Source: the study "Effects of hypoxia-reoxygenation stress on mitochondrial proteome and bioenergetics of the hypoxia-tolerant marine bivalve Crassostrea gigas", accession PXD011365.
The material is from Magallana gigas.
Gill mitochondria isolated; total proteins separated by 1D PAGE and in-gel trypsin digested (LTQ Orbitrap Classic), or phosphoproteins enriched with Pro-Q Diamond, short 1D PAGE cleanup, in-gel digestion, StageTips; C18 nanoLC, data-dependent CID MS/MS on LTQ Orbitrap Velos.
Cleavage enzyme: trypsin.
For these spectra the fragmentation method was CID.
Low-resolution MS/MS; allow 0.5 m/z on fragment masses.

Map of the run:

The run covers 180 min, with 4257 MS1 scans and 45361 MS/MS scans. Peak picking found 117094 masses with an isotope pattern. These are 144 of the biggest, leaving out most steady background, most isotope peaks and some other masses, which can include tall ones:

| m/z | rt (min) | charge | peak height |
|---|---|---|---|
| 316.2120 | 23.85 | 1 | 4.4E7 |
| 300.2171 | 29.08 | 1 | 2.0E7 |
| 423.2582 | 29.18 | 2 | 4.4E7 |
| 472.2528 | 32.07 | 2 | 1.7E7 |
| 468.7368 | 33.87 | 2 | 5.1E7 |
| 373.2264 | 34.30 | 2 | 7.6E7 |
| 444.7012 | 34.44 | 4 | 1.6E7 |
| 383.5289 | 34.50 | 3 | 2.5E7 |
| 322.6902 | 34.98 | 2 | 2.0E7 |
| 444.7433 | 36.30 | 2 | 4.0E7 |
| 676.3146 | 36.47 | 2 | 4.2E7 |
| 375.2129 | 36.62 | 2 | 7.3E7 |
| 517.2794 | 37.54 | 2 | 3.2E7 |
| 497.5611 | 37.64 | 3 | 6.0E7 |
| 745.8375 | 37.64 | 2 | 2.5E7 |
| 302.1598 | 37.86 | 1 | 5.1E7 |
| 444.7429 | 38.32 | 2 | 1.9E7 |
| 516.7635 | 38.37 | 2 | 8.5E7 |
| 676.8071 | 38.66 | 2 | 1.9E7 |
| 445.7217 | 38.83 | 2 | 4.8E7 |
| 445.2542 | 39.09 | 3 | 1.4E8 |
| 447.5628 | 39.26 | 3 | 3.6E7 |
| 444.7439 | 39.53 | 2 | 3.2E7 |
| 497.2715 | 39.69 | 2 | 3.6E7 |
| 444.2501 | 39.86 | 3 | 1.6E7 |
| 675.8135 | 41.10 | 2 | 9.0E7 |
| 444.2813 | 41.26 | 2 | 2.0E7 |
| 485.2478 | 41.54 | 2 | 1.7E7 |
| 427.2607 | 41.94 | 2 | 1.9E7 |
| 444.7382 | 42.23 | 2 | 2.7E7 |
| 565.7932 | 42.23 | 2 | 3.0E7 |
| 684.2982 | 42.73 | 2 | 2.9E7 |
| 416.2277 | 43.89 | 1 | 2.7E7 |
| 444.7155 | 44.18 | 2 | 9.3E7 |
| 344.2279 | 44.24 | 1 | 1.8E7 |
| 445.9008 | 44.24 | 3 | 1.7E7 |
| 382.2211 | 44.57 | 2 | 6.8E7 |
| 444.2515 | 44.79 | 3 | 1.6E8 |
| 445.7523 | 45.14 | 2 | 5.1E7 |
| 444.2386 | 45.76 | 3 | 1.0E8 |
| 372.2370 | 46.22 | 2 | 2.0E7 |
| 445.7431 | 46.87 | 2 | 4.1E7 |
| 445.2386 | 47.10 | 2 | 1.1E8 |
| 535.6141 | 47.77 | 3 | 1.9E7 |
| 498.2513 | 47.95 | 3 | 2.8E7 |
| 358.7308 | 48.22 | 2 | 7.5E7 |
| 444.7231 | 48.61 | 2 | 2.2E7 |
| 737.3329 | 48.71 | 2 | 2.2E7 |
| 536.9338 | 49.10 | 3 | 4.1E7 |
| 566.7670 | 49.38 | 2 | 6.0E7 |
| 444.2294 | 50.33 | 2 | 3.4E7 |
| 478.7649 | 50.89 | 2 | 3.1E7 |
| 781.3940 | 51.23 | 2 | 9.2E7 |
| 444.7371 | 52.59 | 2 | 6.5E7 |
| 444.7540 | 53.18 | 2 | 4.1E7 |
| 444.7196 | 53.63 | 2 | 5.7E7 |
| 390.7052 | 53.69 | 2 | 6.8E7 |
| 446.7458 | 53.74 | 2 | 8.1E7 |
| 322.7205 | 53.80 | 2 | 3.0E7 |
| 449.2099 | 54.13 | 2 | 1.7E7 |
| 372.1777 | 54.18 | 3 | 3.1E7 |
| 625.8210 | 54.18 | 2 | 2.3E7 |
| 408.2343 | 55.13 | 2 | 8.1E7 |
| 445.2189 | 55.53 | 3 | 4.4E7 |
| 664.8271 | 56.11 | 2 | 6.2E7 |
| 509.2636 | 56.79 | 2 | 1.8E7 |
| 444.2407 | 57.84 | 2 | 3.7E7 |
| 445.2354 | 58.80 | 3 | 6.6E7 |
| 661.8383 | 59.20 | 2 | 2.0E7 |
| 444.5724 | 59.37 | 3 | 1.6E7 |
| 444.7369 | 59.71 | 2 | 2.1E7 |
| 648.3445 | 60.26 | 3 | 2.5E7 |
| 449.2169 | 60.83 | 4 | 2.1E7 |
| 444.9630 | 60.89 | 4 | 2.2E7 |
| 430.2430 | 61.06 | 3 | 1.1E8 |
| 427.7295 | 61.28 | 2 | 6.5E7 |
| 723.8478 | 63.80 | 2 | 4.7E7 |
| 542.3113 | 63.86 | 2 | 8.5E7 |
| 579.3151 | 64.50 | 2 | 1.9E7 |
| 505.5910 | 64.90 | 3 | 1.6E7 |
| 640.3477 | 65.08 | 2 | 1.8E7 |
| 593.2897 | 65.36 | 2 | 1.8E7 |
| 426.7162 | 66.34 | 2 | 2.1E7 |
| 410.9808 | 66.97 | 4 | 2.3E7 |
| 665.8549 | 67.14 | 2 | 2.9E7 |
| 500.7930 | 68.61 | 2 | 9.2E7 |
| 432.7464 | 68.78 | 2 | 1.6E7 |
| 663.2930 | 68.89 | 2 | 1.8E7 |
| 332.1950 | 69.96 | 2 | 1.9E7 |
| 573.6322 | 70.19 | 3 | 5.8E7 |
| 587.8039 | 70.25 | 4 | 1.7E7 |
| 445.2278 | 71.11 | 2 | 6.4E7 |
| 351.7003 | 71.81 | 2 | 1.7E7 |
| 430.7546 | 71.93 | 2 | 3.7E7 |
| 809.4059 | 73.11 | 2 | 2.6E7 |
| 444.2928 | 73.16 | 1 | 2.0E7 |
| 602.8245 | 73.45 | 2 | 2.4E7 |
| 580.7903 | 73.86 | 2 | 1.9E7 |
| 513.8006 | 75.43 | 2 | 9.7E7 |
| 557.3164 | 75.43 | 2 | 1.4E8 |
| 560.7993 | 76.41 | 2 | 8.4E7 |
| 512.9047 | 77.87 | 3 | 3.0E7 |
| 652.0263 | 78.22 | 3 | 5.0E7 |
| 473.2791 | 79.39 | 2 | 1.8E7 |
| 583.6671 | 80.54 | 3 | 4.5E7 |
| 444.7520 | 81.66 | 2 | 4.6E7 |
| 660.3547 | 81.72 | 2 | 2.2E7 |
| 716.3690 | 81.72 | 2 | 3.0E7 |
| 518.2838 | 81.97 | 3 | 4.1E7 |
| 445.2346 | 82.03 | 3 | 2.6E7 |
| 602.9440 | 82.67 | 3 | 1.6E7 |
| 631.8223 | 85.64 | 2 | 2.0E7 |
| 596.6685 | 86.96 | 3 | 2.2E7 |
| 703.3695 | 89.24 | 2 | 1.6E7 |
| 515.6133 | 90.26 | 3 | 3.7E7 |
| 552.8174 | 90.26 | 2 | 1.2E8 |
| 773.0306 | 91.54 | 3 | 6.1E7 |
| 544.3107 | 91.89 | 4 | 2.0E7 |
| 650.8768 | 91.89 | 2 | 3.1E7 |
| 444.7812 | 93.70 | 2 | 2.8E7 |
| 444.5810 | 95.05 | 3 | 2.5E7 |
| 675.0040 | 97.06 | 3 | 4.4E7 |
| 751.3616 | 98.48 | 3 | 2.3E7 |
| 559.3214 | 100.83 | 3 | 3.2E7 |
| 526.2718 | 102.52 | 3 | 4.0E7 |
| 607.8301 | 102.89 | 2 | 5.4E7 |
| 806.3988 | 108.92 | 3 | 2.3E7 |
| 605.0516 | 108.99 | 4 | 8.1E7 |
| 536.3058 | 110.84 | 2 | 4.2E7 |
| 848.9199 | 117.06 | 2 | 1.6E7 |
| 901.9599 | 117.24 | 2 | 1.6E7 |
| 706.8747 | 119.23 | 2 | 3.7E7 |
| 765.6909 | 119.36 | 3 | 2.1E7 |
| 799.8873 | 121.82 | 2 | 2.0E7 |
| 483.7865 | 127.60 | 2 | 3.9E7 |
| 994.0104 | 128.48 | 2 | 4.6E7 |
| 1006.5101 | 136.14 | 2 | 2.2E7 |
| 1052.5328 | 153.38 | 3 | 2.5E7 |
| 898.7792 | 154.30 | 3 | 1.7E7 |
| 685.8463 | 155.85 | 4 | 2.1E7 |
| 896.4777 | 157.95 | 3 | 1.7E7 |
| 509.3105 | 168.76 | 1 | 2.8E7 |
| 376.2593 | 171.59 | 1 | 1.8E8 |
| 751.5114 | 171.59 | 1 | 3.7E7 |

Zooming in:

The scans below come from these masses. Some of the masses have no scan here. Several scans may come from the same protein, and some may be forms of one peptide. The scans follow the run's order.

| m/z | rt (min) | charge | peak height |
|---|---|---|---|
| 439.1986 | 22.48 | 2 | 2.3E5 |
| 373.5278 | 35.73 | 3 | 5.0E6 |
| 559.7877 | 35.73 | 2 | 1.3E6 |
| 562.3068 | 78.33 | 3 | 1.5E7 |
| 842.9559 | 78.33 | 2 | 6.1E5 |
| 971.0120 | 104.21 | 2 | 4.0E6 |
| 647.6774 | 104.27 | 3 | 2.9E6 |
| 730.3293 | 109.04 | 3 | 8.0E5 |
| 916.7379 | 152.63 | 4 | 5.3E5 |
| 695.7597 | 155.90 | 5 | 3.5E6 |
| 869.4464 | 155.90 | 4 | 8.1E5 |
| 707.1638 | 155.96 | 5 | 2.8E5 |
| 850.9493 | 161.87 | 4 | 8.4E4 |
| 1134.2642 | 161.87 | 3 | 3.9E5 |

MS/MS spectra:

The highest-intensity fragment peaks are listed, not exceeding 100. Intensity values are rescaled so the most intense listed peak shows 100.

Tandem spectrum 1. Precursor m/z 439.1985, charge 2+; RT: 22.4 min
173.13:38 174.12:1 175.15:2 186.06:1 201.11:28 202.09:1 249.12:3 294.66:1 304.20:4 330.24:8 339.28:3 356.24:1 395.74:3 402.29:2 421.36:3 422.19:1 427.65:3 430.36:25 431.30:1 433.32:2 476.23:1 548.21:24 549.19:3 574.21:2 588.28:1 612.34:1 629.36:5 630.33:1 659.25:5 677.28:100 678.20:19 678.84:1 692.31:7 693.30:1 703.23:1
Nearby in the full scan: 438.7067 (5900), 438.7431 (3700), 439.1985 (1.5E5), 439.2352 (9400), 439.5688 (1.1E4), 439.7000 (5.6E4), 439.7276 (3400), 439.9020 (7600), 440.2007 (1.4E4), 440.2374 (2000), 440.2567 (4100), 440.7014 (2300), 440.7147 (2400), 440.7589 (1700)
Candidates:
- SLEDEER (near certain)
From: NAD-dependent epimerase/dehydratase domain-containing protein (A0A8W8IFN0, Magallana gigas)
Identified fragments: y1 at 175.15, y2 at 304.20, y3 at 433.32, y4 at 548.21, y5 at 677.28, y5^2 at 339.28, y6^2 at 395.74, b2 at 201.11, b3 at 330.24, b5 at 574.21, y5-H2O at 659.25, a2 at 173.13, p-H2O^2 at 430.36, y4 isotope at 549.19, y5 isotope at 678.20

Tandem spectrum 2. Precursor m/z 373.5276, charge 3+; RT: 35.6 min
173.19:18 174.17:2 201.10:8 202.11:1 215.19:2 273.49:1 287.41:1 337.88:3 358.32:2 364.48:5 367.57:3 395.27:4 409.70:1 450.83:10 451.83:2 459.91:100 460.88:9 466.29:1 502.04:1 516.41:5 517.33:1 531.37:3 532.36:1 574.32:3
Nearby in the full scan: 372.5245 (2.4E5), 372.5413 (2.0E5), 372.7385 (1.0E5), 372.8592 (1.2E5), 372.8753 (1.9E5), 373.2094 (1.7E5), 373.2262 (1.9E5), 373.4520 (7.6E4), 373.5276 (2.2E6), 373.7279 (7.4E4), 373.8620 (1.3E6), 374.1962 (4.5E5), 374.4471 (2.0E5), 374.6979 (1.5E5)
Against scan 1, this peptide measures about 241.18 Da heavier. Recurring here: that scan's b2 and b5. Moved by the same mass, divided by the ion's charge: scan 1's y5^2 to 459.91 (y7^2 here), y6^2 to 516.41 (y8^2 here).
Candidates:
- SLEDEERIK (near certain)
From: NAD-dependent epimerase/dehydratase domain-containing protein (A0A8W8IFN0, Magallana gigas)
Identified fragments: y5^2 at 337.88, y6^2 at 395.27, y7^2 at 459.91, y8^2 at 516.41, b2 at 201.10, b5 at 574.32, y7-H2O^2 at 450.83, a2 at 173.19, p-H2O^3 at 367.57

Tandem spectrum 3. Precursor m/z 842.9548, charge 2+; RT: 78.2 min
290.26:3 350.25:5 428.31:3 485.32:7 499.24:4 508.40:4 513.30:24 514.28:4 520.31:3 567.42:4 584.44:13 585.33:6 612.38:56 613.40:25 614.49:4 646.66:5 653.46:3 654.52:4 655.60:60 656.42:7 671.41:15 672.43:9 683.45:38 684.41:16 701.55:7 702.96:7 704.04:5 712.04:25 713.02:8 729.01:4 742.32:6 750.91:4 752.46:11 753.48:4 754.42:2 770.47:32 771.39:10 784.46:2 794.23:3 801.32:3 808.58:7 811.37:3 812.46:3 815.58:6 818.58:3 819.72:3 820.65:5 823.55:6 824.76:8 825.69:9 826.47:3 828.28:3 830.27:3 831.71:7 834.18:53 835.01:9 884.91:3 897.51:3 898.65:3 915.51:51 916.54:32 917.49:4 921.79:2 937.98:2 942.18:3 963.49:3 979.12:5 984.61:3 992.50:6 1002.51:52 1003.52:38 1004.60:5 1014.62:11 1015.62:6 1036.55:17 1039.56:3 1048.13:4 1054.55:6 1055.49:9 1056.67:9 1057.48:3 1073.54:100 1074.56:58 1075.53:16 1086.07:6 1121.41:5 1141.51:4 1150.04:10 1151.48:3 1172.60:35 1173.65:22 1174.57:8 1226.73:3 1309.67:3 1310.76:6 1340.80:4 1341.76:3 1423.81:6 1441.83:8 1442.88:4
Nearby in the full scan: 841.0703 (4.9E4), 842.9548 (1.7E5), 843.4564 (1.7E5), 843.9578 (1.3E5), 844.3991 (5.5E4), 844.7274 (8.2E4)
Candidates:
- YVIHVASPFPTQTPK (near certain)
From: NAD-dependent epimerase/dehydratase domain-containing protein (A0A8W8IFN0, Magallana gigas)
Identified fragments: y6 at 671.41, y8 at 915.51, y9 at 1002.51, y10 at 1073.54, y11 at 1172.60, y12 at 1309.67, y12^2 at 655.60, y13^2 at 712.04, b4 at 513.30, b5 at 612.38, b6 at 683.45, b7 at 770.47, b9 at 1014.62, b12 at 1340.80, b13 at 1441.83, y6-H2O at 653.46, y8-H2O at 897.51, y9-H2O at 984.61, y10-H2O at 1055.49, b7-H2O at 752.46, b13-H2O at 1423.81, a4 at 485.32, a5 at 584.44, p-H2O^2 at 834.18, b4 isotope at 514.28, b5 isotope at 613.40, y6 isotope at 672.43, b6 isotope at 684.41, b7-H2O isotope at 753.48, b7 isotope at 771.39, y8 isotope at 916.54, y9 isotope at 1003.52, b9 isotope at 1015.62, y10 isotope at 1074.56, y11 isotope at 1173.65, b12 isotope at 1341.76, b13 isotope at 1442.88

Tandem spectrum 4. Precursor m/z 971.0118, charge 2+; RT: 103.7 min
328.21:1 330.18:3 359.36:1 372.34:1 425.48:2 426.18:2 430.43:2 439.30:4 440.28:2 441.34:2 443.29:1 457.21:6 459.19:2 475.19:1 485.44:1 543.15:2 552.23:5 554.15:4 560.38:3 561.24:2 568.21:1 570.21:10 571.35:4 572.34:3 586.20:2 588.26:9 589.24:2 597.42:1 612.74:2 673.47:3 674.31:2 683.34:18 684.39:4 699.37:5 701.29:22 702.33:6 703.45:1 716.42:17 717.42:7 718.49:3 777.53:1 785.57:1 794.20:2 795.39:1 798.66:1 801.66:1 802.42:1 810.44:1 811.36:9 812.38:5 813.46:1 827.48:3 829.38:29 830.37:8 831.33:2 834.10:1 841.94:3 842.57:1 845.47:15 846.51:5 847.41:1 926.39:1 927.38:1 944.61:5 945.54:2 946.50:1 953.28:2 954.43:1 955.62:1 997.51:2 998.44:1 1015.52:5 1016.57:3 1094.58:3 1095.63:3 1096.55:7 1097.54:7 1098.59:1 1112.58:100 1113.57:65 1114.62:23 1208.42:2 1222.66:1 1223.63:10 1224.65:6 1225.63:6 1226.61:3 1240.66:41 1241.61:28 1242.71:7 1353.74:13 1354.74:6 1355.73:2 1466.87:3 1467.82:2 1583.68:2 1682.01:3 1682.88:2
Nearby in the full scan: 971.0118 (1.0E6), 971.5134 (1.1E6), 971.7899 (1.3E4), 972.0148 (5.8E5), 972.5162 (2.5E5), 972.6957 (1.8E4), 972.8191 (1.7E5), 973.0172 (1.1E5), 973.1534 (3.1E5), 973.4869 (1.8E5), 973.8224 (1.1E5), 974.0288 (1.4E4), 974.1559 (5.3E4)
Candidates:
- EESELIQPAVEGTQAVLK (near certain)
From: NAD-dependent epimerase/dehydratase domain-containing protein (A0A8W8IFN0, Magallana gigas)
Identified fragments: y7 at 716.42, y8 at 845.47, y9 at 944.61, y10 at 1015.52, y11 at 1112.58, y12 at 1240.66, y13 at 1353.74, y14 at 1466.87, y16^2 at 841.94, b5 at 588.26, b6 at 701.29, b7 at 829.38, b10 at 1096.55, b11 at 1225.63, y7-NH3 at 699.37, y8-H2O at 827.48, y11-H2O at 1094.58, y12-NH3 at 1223.63, b4-H2O at 457.21, b5-H2O at 570.21, b6-H2O at 683.34, b7-H2O at 811.36, a5 at 560.38, a6 at 673.47, b5-H2O isotope at 571.35, b5 isotope at 589.24, b6-H2O isotope at 684.39, b6 isotope at 702.33, y7 isotope at 717.42, b7 isotope at 830.37, y8 isotope at 846.51, y9 isotope at 945.54, y10 isotope at 1016.57, y11 isotope at 1113.57, y12-NH3 isotope at 1224.65, b11 isotope at 1226.61, y12 isotope at 1241.61, y13 isotope at 1354.74, y14 isotope at 1467.82

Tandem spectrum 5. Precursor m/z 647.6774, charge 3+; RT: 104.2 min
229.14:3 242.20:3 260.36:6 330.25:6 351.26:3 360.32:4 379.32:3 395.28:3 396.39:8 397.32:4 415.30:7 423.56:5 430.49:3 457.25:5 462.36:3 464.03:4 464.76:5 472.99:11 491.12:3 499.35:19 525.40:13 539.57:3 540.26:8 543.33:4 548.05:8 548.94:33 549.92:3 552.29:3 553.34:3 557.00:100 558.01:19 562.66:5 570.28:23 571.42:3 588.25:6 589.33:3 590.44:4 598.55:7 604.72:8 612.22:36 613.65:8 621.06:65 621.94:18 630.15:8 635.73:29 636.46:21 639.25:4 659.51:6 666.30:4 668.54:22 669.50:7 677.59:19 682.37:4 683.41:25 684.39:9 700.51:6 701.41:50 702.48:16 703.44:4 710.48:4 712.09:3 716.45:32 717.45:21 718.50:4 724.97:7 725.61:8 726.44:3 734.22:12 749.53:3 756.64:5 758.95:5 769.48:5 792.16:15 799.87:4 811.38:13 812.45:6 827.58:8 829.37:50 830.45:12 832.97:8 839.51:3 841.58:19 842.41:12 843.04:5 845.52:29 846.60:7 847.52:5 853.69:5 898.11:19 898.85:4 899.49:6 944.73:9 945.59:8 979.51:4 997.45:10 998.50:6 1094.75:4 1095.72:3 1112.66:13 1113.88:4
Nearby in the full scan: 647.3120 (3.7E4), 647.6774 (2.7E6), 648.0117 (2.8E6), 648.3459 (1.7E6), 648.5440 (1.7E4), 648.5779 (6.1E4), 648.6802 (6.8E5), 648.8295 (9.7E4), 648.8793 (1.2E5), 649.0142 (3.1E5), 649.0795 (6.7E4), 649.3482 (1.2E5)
Same neutral mass as scan 4, in a different charge state. The peaks in common include scan 4's b5, b6, b7, y7, y8 and y11.
Candidates:
- EESELIQPAVEGTQAVLK (near certain)
From: NAD-dependent epimerase/dehydratase domain-containing protein (A0A8W8IFN0, Magallana gigas)
Identified fragments: y6 at 659.51, y7 at 716.45, y8 at 845.52, y9^2 at 472.99, y11 at 1112.66, y11^2 at 557.00, y12^2 at 621.06, y13^2 at 677.59, y14^2 at 734.22, b5 at 588.25, b6 at 701.41, b7 at 829.37, b9 at 997.45, b10^2 at 548.94, b11^2 at 613.65, b15^2 at 792.16, b16^2 at 841.58, y8-H2O at 827.58, y13-H2O^2 at 668.54, b5-H2O at 570.28, b7-H2O at 811.38, b9-H2O at 979.51, b9^2 or y10-H2O^2 at 499.35, b13-H2O^2 or b6-H2O at 683.41, b5-H2O isotope at 571.42, b5 isotope at 589.33, b6 isotope at 702.48, b7 isotope at 830.45, y8 isotope at 846.60, b9 isotope at 998.50

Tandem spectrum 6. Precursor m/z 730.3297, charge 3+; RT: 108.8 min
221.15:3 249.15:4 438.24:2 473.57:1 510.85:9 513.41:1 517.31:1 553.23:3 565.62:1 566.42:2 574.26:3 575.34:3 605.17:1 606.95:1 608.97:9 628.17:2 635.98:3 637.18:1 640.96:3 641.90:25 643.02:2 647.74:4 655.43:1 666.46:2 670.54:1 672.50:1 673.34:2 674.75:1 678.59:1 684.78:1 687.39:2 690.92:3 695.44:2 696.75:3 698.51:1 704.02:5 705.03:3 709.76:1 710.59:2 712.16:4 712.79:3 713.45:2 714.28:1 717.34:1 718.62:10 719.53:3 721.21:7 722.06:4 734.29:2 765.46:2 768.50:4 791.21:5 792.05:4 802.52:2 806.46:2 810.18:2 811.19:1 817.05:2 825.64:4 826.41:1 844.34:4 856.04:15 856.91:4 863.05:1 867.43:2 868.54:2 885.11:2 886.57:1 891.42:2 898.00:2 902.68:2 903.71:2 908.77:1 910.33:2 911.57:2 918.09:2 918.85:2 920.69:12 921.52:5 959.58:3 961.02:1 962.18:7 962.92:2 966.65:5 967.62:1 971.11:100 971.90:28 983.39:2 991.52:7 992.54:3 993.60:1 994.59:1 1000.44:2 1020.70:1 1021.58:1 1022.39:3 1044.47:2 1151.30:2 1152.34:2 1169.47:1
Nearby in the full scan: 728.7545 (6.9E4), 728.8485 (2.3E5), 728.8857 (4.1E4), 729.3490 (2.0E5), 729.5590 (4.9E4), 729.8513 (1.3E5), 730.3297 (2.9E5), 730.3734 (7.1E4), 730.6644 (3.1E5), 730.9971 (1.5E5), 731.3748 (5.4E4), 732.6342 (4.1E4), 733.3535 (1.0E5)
Candidates:
- TFTEEDWMEPEKLN[Deamidated]AYGK (very likely)
From: NAD-dependent epimerase/dehydratase domain-containing protein (A0A8W8IFN0, Magallana gigas)
Identified fragments: y4 at 438.24, y5 at 553.23, y9^2 at 510.85, y11^2 at 640.96, y14^2 at 856.04, y15^2 at 920.69, y16^2 at 971.11, b2 at 249.15, y16-H2O^3 at 641.90, b7-H2O at 891.42, a2 at 221.15

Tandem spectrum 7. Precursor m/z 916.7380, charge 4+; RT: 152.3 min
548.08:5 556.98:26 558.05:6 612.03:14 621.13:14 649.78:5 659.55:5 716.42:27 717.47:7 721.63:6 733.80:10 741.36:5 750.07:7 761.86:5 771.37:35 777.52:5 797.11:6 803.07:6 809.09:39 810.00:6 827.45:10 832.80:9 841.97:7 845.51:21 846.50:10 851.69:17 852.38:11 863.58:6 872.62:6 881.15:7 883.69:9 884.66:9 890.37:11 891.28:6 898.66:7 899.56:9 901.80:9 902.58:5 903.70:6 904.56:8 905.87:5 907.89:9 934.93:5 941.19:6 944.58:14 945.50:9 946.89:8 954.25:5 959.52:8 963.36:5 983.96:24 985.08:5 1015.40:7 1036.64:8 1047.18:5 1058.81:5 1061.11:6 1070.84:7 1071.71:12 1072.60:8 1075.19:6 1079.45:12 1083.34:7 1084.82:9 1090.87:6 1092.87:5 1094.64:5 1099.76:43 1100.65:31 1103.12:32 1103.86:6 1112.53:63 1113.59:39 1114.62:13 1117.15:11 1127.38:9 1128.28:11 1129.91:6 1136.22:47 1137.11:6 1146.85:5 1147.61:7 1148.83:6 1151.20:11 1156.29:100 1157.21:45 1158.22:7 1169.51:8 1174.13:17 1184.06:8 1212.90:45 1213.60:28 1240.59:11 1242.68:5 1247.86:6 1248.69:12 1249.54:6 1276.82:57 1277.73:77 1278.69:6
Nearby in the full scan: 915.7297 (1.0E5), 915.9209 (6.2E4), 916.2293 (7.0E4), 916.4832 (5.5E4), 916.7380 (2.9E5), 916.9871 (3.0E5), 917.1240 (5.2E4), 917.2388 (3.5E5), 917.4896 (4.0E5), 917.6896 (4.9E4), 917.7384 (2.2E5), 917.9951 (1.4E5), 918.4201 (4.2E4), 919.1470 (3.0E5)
Candidates: no reliable match

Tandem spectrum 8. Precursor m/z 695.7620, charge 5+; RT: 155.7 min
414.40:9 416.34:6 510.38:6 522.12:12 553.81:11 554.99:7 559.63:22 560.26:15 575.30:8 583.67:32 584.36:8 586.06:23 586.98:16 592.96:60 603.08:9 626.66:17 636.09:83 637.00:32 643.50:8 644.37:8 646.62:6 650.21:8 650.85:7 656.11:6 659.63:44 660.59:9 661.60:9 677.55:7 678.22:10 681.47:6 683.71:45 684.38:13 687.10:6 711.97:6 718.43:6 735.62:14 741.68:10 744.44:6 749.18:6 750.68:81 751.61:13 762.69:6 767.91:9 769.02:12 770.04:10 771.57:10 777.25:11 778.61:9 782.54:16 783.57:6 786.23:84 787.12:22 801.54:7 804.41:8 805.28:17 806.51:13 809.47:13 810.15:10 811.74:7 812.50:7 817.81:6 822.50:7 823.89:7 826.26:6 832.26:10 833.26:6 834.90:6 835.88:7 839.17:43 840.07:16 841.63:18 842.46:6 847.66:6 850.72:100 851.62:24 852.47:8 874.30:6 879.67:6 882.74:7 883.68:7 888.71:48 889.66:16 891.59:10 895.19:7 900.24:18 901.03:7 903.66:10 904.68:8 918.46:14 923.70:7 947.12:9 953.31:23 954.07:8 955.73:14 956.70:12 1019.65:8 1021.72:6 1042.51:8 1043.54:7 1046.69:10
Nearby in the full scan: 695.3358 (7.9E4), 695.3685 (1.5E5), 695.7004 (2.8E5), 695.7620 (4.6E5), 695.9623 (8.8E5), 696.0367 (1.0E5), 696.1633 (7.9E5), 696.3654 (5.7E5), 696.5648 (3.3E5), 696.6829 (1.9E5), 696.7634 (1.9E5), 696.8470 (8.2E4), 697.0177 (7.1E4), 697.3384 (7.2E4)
Candidates:
- LKELC[Carbamidomethyl]PDAKHELELVEADLTKPESWEPAVK (very likely)
From: NAD-dependent epimerase/dehydratase domain-containing protein (A0A8W8IFN0, Magallana gigas)
Identified fragments: y4 at 414.40, y9 at 1042.51, y13^2 at 750.68, y14^2 at 786.23, y15^2 at 850.72, y16^2 at 900.24, b11^2 at 661.60, b13^2 at 782.54, b14^2 at 839.17, b15^2 at 888.71, b15^3 at 592.96, b16^2 at 953.31, b17^3 at 659.63, b16^3 or y11^2 at 636.09, y9 isotope at 1043.54

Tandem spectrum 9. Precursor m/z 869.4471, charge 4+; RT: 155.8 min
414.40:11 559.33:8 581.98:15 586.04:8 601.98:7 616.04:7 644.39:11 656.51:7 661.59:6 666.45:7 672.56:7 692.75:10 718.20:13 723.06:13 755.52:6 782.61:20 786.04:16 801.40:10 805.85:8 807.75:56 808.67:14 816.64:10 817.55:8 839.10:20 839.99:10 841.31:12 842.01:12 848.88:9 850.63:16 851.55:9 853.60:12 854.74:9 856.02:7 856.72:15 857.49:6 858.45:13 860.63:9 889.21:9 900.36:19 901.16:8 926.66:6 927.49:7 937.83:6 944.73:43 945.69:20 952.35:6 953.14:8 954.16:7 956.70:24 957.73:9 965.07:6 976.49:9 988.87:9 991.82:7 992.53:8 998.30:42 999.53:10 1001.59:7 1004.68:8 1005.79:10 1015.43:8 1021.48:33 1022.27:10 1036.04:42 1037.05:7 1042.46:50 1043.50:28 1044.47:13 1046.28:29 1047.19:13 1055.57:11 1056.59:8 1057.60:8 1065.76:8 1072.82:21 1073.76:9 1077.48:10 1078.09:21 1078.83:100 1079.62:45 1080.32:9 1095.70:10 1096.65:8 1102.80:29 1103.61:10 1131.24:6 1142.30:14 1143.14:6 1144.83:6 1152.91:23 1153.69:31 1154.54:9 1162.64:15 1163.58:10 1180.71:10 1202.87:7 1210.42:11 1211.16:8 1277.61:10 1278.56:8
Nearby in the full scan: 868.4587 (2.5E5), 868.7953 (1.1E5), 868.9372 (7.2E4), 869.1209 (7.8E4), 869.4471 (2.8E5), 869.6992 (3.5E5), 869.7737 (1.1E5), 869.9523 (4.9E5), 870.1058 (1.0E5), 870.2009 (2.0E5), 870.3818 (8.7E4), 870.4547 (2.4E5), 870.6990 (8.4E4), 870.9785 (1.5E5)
Same neutral mass as scan 8, in a different charge state and at about the same time. Shared peaks include that scan's b11^2, b13^2, b14^2, b16^2, y4, y9 and y16^2.
Candidates:
- LKELC[Carbamidomethyl]PDAKHELELVEADLTKPESWEPAVK (near certain)
From: NAD-dependent epimerase/dehydratase domain-containing protein (A0A8W8IFN0, Magallana gigas)
Identified fragments: y4 at 414.40, y7 at 816.64, y9 at 1042.46, y16^2 at 900.36, y17^2 at 956.70, y18^2 at 1021.48, y20^2 at 1142.30, y21^3 at 807.75, y26^3 at 998.30, y28^3 at 1078.83, b5 at 644.39, b7 at 856.72, b11^2 at 661.59, b12^2 at 718.20, b13^2 at 782.61, b14^2 at 839.10, b16^2 at 953.14, b17^2 at 988.87, b18^2 at 1046.28, b19^2 at 1102.80, y9 isotope at 1043.50

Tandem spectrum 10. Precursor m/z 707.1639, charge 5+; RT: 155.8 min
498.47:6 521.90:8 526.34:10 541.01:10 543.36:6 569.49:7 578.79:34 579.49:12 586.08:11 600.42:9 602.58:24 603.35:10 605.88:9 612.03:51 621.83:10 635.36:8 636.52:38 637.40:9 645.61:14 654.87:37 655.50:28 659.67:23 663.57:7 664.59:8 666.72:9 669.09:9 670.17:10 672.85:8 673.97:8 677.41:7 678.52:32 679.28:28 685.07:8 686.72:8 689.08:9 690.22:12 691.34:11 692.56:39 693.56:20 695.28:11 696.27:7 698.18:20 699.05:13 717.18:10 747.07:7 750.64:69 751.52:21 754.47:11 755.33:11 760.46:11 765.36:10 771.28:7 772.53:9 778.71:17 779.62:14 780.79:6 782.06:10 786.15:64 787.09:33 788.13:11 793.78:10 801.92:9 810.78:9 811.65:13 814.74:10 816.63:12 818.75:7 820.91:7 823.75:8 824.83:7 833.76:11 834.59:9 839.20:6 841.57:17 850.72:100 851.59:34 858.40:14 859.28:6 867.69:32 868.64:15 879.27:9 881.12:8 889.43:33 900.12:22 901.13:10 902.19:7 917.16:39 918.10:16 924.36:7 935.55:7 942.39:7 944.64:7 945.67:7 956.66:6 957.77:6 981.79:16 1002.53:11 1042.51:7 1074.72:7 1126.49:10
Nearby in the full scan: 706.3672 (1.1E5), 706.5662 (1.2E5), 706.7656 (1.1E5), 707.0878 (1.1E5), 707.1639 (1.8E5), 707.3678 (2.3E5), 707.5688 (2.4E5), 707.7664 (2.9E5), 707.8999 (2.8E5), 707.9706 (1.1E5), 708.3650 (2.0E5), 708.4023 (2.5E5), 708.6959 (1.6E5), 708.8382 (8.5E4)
Candidates:
- LKELC[Carbamidomethyl]PDAKH[Carbamidomethyl]ELELVEADLTKPESWEPAVK (long shot)
- LKE[Carbamidomethyl]LC[Carbamidomethyl]PDAKHELELVEADLTKPESWEPAVK (long shot)
- LKELC[Carbamidomethyl]PD[Carbamidomethyl]AKHELELVEADLTKPESWEPAVK (long shot)
- LKELC[Carbamidomethyl]PDAKHE[Carbamidomethyl]LELVEADLTKPESWEPAVK (long shot)
Localization is not certain.
From: NAD-dependent epimerase/dehydratase domain-containing protein (A0A8W8IFN0, Magallana gigas), if the peptide is right
Identified fragments under the best match: y5 at 543.36, y9 at 1042.51, y11^2 at 636.52, y13^2 at 750.64, y14^2 at 786.15, y15^2 at 850.72, y16^2 at 900.12, y17^2 at 956.66, b14^2 at 867.69, b15^2 at 917.16, b15^3 at 612.03, b16^2 at 981.79, b16^3 at 654.87, b17^3 at 678.52, b18^2 at 1074.72

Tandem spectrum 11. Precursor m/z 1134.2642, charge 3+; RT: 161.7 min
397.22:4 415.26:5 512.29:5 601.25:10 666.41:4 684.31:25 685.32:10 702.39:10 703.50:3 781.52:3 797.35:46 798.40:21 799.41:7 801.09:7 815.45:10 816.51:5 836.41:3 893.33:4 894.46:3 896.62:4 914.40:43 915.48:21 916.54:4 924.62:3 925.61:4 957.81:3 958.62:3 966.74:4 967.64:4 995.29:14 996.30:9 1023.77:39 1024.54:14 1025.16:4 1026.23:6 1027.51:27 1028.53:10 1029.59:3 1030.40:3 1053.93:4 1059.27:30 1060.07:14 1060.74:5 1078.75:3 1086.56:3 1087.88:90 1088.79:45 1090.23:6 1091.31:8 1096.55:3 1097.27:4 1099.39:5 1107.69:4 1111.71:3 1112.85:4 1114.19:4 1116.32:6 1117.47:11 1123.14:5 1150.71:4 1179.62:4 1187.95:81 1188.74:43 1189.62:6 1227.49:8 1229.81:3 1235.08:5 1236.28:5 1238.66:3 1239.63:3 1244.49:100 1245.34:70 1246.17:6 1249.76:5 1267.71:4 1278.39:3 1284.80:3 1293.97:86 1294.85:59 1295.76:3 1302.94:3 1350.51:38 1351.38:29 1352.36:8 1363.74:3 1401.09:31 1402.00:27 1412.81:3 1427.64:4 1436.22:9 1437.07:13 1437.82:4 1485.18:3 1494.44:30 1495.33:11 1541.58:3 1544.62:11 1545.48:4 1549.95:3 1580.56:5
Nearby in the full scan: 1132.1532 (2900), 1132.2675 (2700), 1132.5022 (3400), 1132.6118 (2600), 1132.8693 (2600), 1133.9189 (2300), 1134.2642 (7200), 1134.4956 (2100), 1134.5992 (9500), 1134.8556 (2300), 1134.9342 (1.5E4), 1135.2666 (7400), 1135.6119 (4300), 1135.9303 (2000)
Candidates:
- [Acetyl]-AEATDATLVLVTGAGGFIATHIVKQLQEEGYR (near certain)
From: NAD-dependent epimerase/dehydratase domain-containing protein (A0A8W8IFN0, Magallana gigas)
Identified fragments: y9 at 1150.71, y10 at 1249.76, y16^2 at 966.74, y17^2 at 995.29, y18^2 at 1023.77, y19^2 at 1059.27, y20^2 at 1087.88, y22^2 at 1187.95, y23^2 at 1244.49, y24^2 at 1293.97, y25^2 at 1350.51, y26^2 at 1401.09, y27^2 at 1436.22, y29^2 at 1544.62, b4 at 415.26, b6 at 601.25, b7 at 702.39, b8 at 815.45, b9 at 914.40, b10 at 1027.51, b15 at 1412.81, b4-H2O at 397.22, b7-H2O at 684.31, b8-H2O at 797.35, b7-H2O isotope at 685.32, b7 isotope at 703.50, b8-H2O isotope at 798.40, b8 isotope at 816.51, b9 isotope at 915.48, b10 isotope at 1028.53

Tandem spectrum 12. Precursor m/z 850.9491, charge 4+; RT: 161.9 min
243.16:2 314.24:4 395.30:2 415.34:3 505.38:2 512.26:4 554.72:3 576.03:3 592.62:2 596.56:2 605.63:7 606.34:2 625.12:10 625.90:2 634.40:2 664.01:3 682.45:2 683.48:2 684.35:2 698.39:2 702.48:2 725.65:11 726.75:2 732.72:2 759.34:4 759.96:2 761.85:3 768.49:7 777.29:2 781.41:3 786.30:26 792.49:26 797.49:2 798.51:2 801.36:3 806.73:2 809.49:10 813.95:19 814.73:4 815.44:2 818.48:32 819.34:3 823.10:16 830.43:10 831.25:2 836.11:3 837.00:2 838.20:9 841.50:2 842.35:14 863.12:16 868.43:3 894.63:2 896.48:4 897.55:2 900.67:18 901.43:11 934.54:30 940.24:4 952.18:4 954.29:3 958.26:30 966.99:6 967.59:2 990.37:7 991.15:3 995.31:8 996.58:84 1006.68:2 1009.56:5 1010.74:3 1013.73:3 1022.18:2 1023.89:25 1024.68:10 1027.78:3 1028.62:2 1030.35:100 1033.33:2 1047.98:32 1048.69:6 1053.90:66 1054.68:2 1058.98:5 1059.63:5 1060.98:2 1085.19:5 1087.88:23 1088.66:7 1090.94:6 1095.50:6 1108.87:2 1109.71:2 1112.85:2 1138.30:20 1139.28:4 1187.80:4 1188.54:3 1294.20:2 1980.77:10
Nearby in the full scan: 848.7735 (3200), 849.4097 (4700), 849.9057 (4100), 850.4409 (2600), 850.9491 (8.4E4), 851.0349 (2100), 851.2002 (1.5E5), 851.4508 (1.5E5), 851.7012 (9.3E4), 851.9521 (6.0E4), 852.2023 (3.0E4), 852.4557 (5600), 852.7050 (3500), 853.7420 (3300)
The same neutral mass as scan 11, at another charge and at about the same time. The peaks in common include scan 11's b4, b8, y17^2, y18^2, y19^2, y20^2 and y22^2.
Candidates:
- [Acetyl]-AEATDATLVLVTGAGGFIATHIVKQLQEEGYR (near certain)
From: NAD-dependent epimerase/dehydratase domain-containing protein (A0A8W8IFN0, Magallana gigas)
Identified fragments: y3 at 395.30, y6 at 781.41, y9^2 at 576.03, y17^2 at 995.31, y18^2 at 1023.89, y19^2 at 1058.98, y20^2 at 1087.88, y20^3 at 725.65, y21^2 at 1138.30, y22^2 at 1187.80, y22^3 at 792.49, y24^3 at 863.12, y25^3 at 900.67, y26^3 at 934.54, y28^3 at 996.58, y29^3 at 1030.35, y30^3 at 1053.90, b2 at 243.16, b3 at 314.24, b4 at 415.34, b8 at 815.44, y22-H2O^3 at 786.30, b7-H2O at 684.35, b8-H2O at 797.49, b9-H2O at 896.48, b10-H2O at 1009.56, y27^3 or y16-NH3^2 at 958.26, y30-H2O^3 or y30-NH3^3 at 1047.98, b9-H2O isotope at 897.55, b10-H2O isotope at 1010.74

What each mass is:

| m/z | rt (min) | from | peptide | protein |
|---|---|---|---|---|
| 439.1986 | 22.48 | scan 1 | SLEDEER | NAD-dependent epimerase/dehydratase domain-containing protein (A0A8W8IFN0) |
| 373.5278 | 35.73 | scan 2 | SLEDEERIK | NAD-dependent epimerase/dehydratase domain-containing protein (A0A8W8IFN0) |
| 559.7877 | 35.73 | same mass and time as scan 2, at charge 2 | SLEDEERIK | NAD-dependent epimerase/dehydratase domain-containing protein (A0A8W8IFN0) |
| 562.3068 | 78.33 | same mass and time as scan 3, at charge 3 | YVIHVASPFPTQTPK | NAD-dependent epimerase/dehydratase domain-containing protein (A0A8W8IFN0) |
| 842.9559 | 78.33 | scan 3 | YVIHVASPFPTQTPK | NAD-dependent epimerase/dehydratase domain-containing protein (A0A8W8IFN0) |
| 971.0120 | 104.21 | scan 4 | EESELIQPAVEGTQAVLK | NAD-dependent epimerase/dehydratase domain-containing protein (A0A8W8IFN0) |
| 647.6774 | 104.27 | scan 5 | EESELIQPAVEGTQAVLK | NAD-dependent epimerase/dehydratase domain-containing protein (A0A8W8IFN0) |
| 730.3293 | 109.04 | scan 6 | TFTEEDWMEPEKLN[Deamidated]AYGK | NAD-dependent epimerase/dehydratase domain-containing protein (A0A8W8IFN0) |
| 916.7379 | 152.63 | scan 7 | not assigned | - |
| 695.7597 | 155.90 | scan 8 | LKELC[Carbamidomethyl]PDAKHELELVEADLTKPESWEPAVK | NAD-dependent epimerase/dehydratase domain-containing protein (A0A8W8IFN0) |
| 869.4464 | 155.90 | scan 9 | LKELC[Carbamidomethyl]PDAKHELELVEADLTKPESWEPAVK | NAD-dependent epimerase/dehydratase domain-containing protein (A0A8W8IFN0) |
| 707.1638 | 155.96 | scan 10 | LKELC[Carbamidomethyl]PDAKH[Carbamidomethyl]ELELVEADLTKPESWEPAVK (only a guess) | NAD-dependent epimerase/dehydratase domain-containing protein (A0A8W8IFN0), if the peptide is right |
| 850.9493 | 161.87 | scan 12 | [Acetyl]-AEATDATLVLVTGAGGFIATHIVKQLQEEGYR | NAD-dependent epimerase/dehydratase domain-containing protein (A0A8W8IFN0) |
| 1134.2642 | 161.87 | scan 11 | [Acetyl]-AEATDATLVLVTGAGGFIATHIVKQLQEEGYR | NAD-dependent epimerase/dehydratase domain-containing protein (A0A8W8IFN0) |

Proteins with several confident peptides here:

- Scans 1, 2, 3, 4, 5, 6, 8, 9, 11 and 12: 7 peptides of NAD-dependent epimerase/dehydratase domain-containing protein (A0A8W8IFN0, Magallana gigas). These scans cover residues 106-137, 144-152, 154-183, 187-219 and 250-267 of its 550 residues. Scan 10 may belong here too.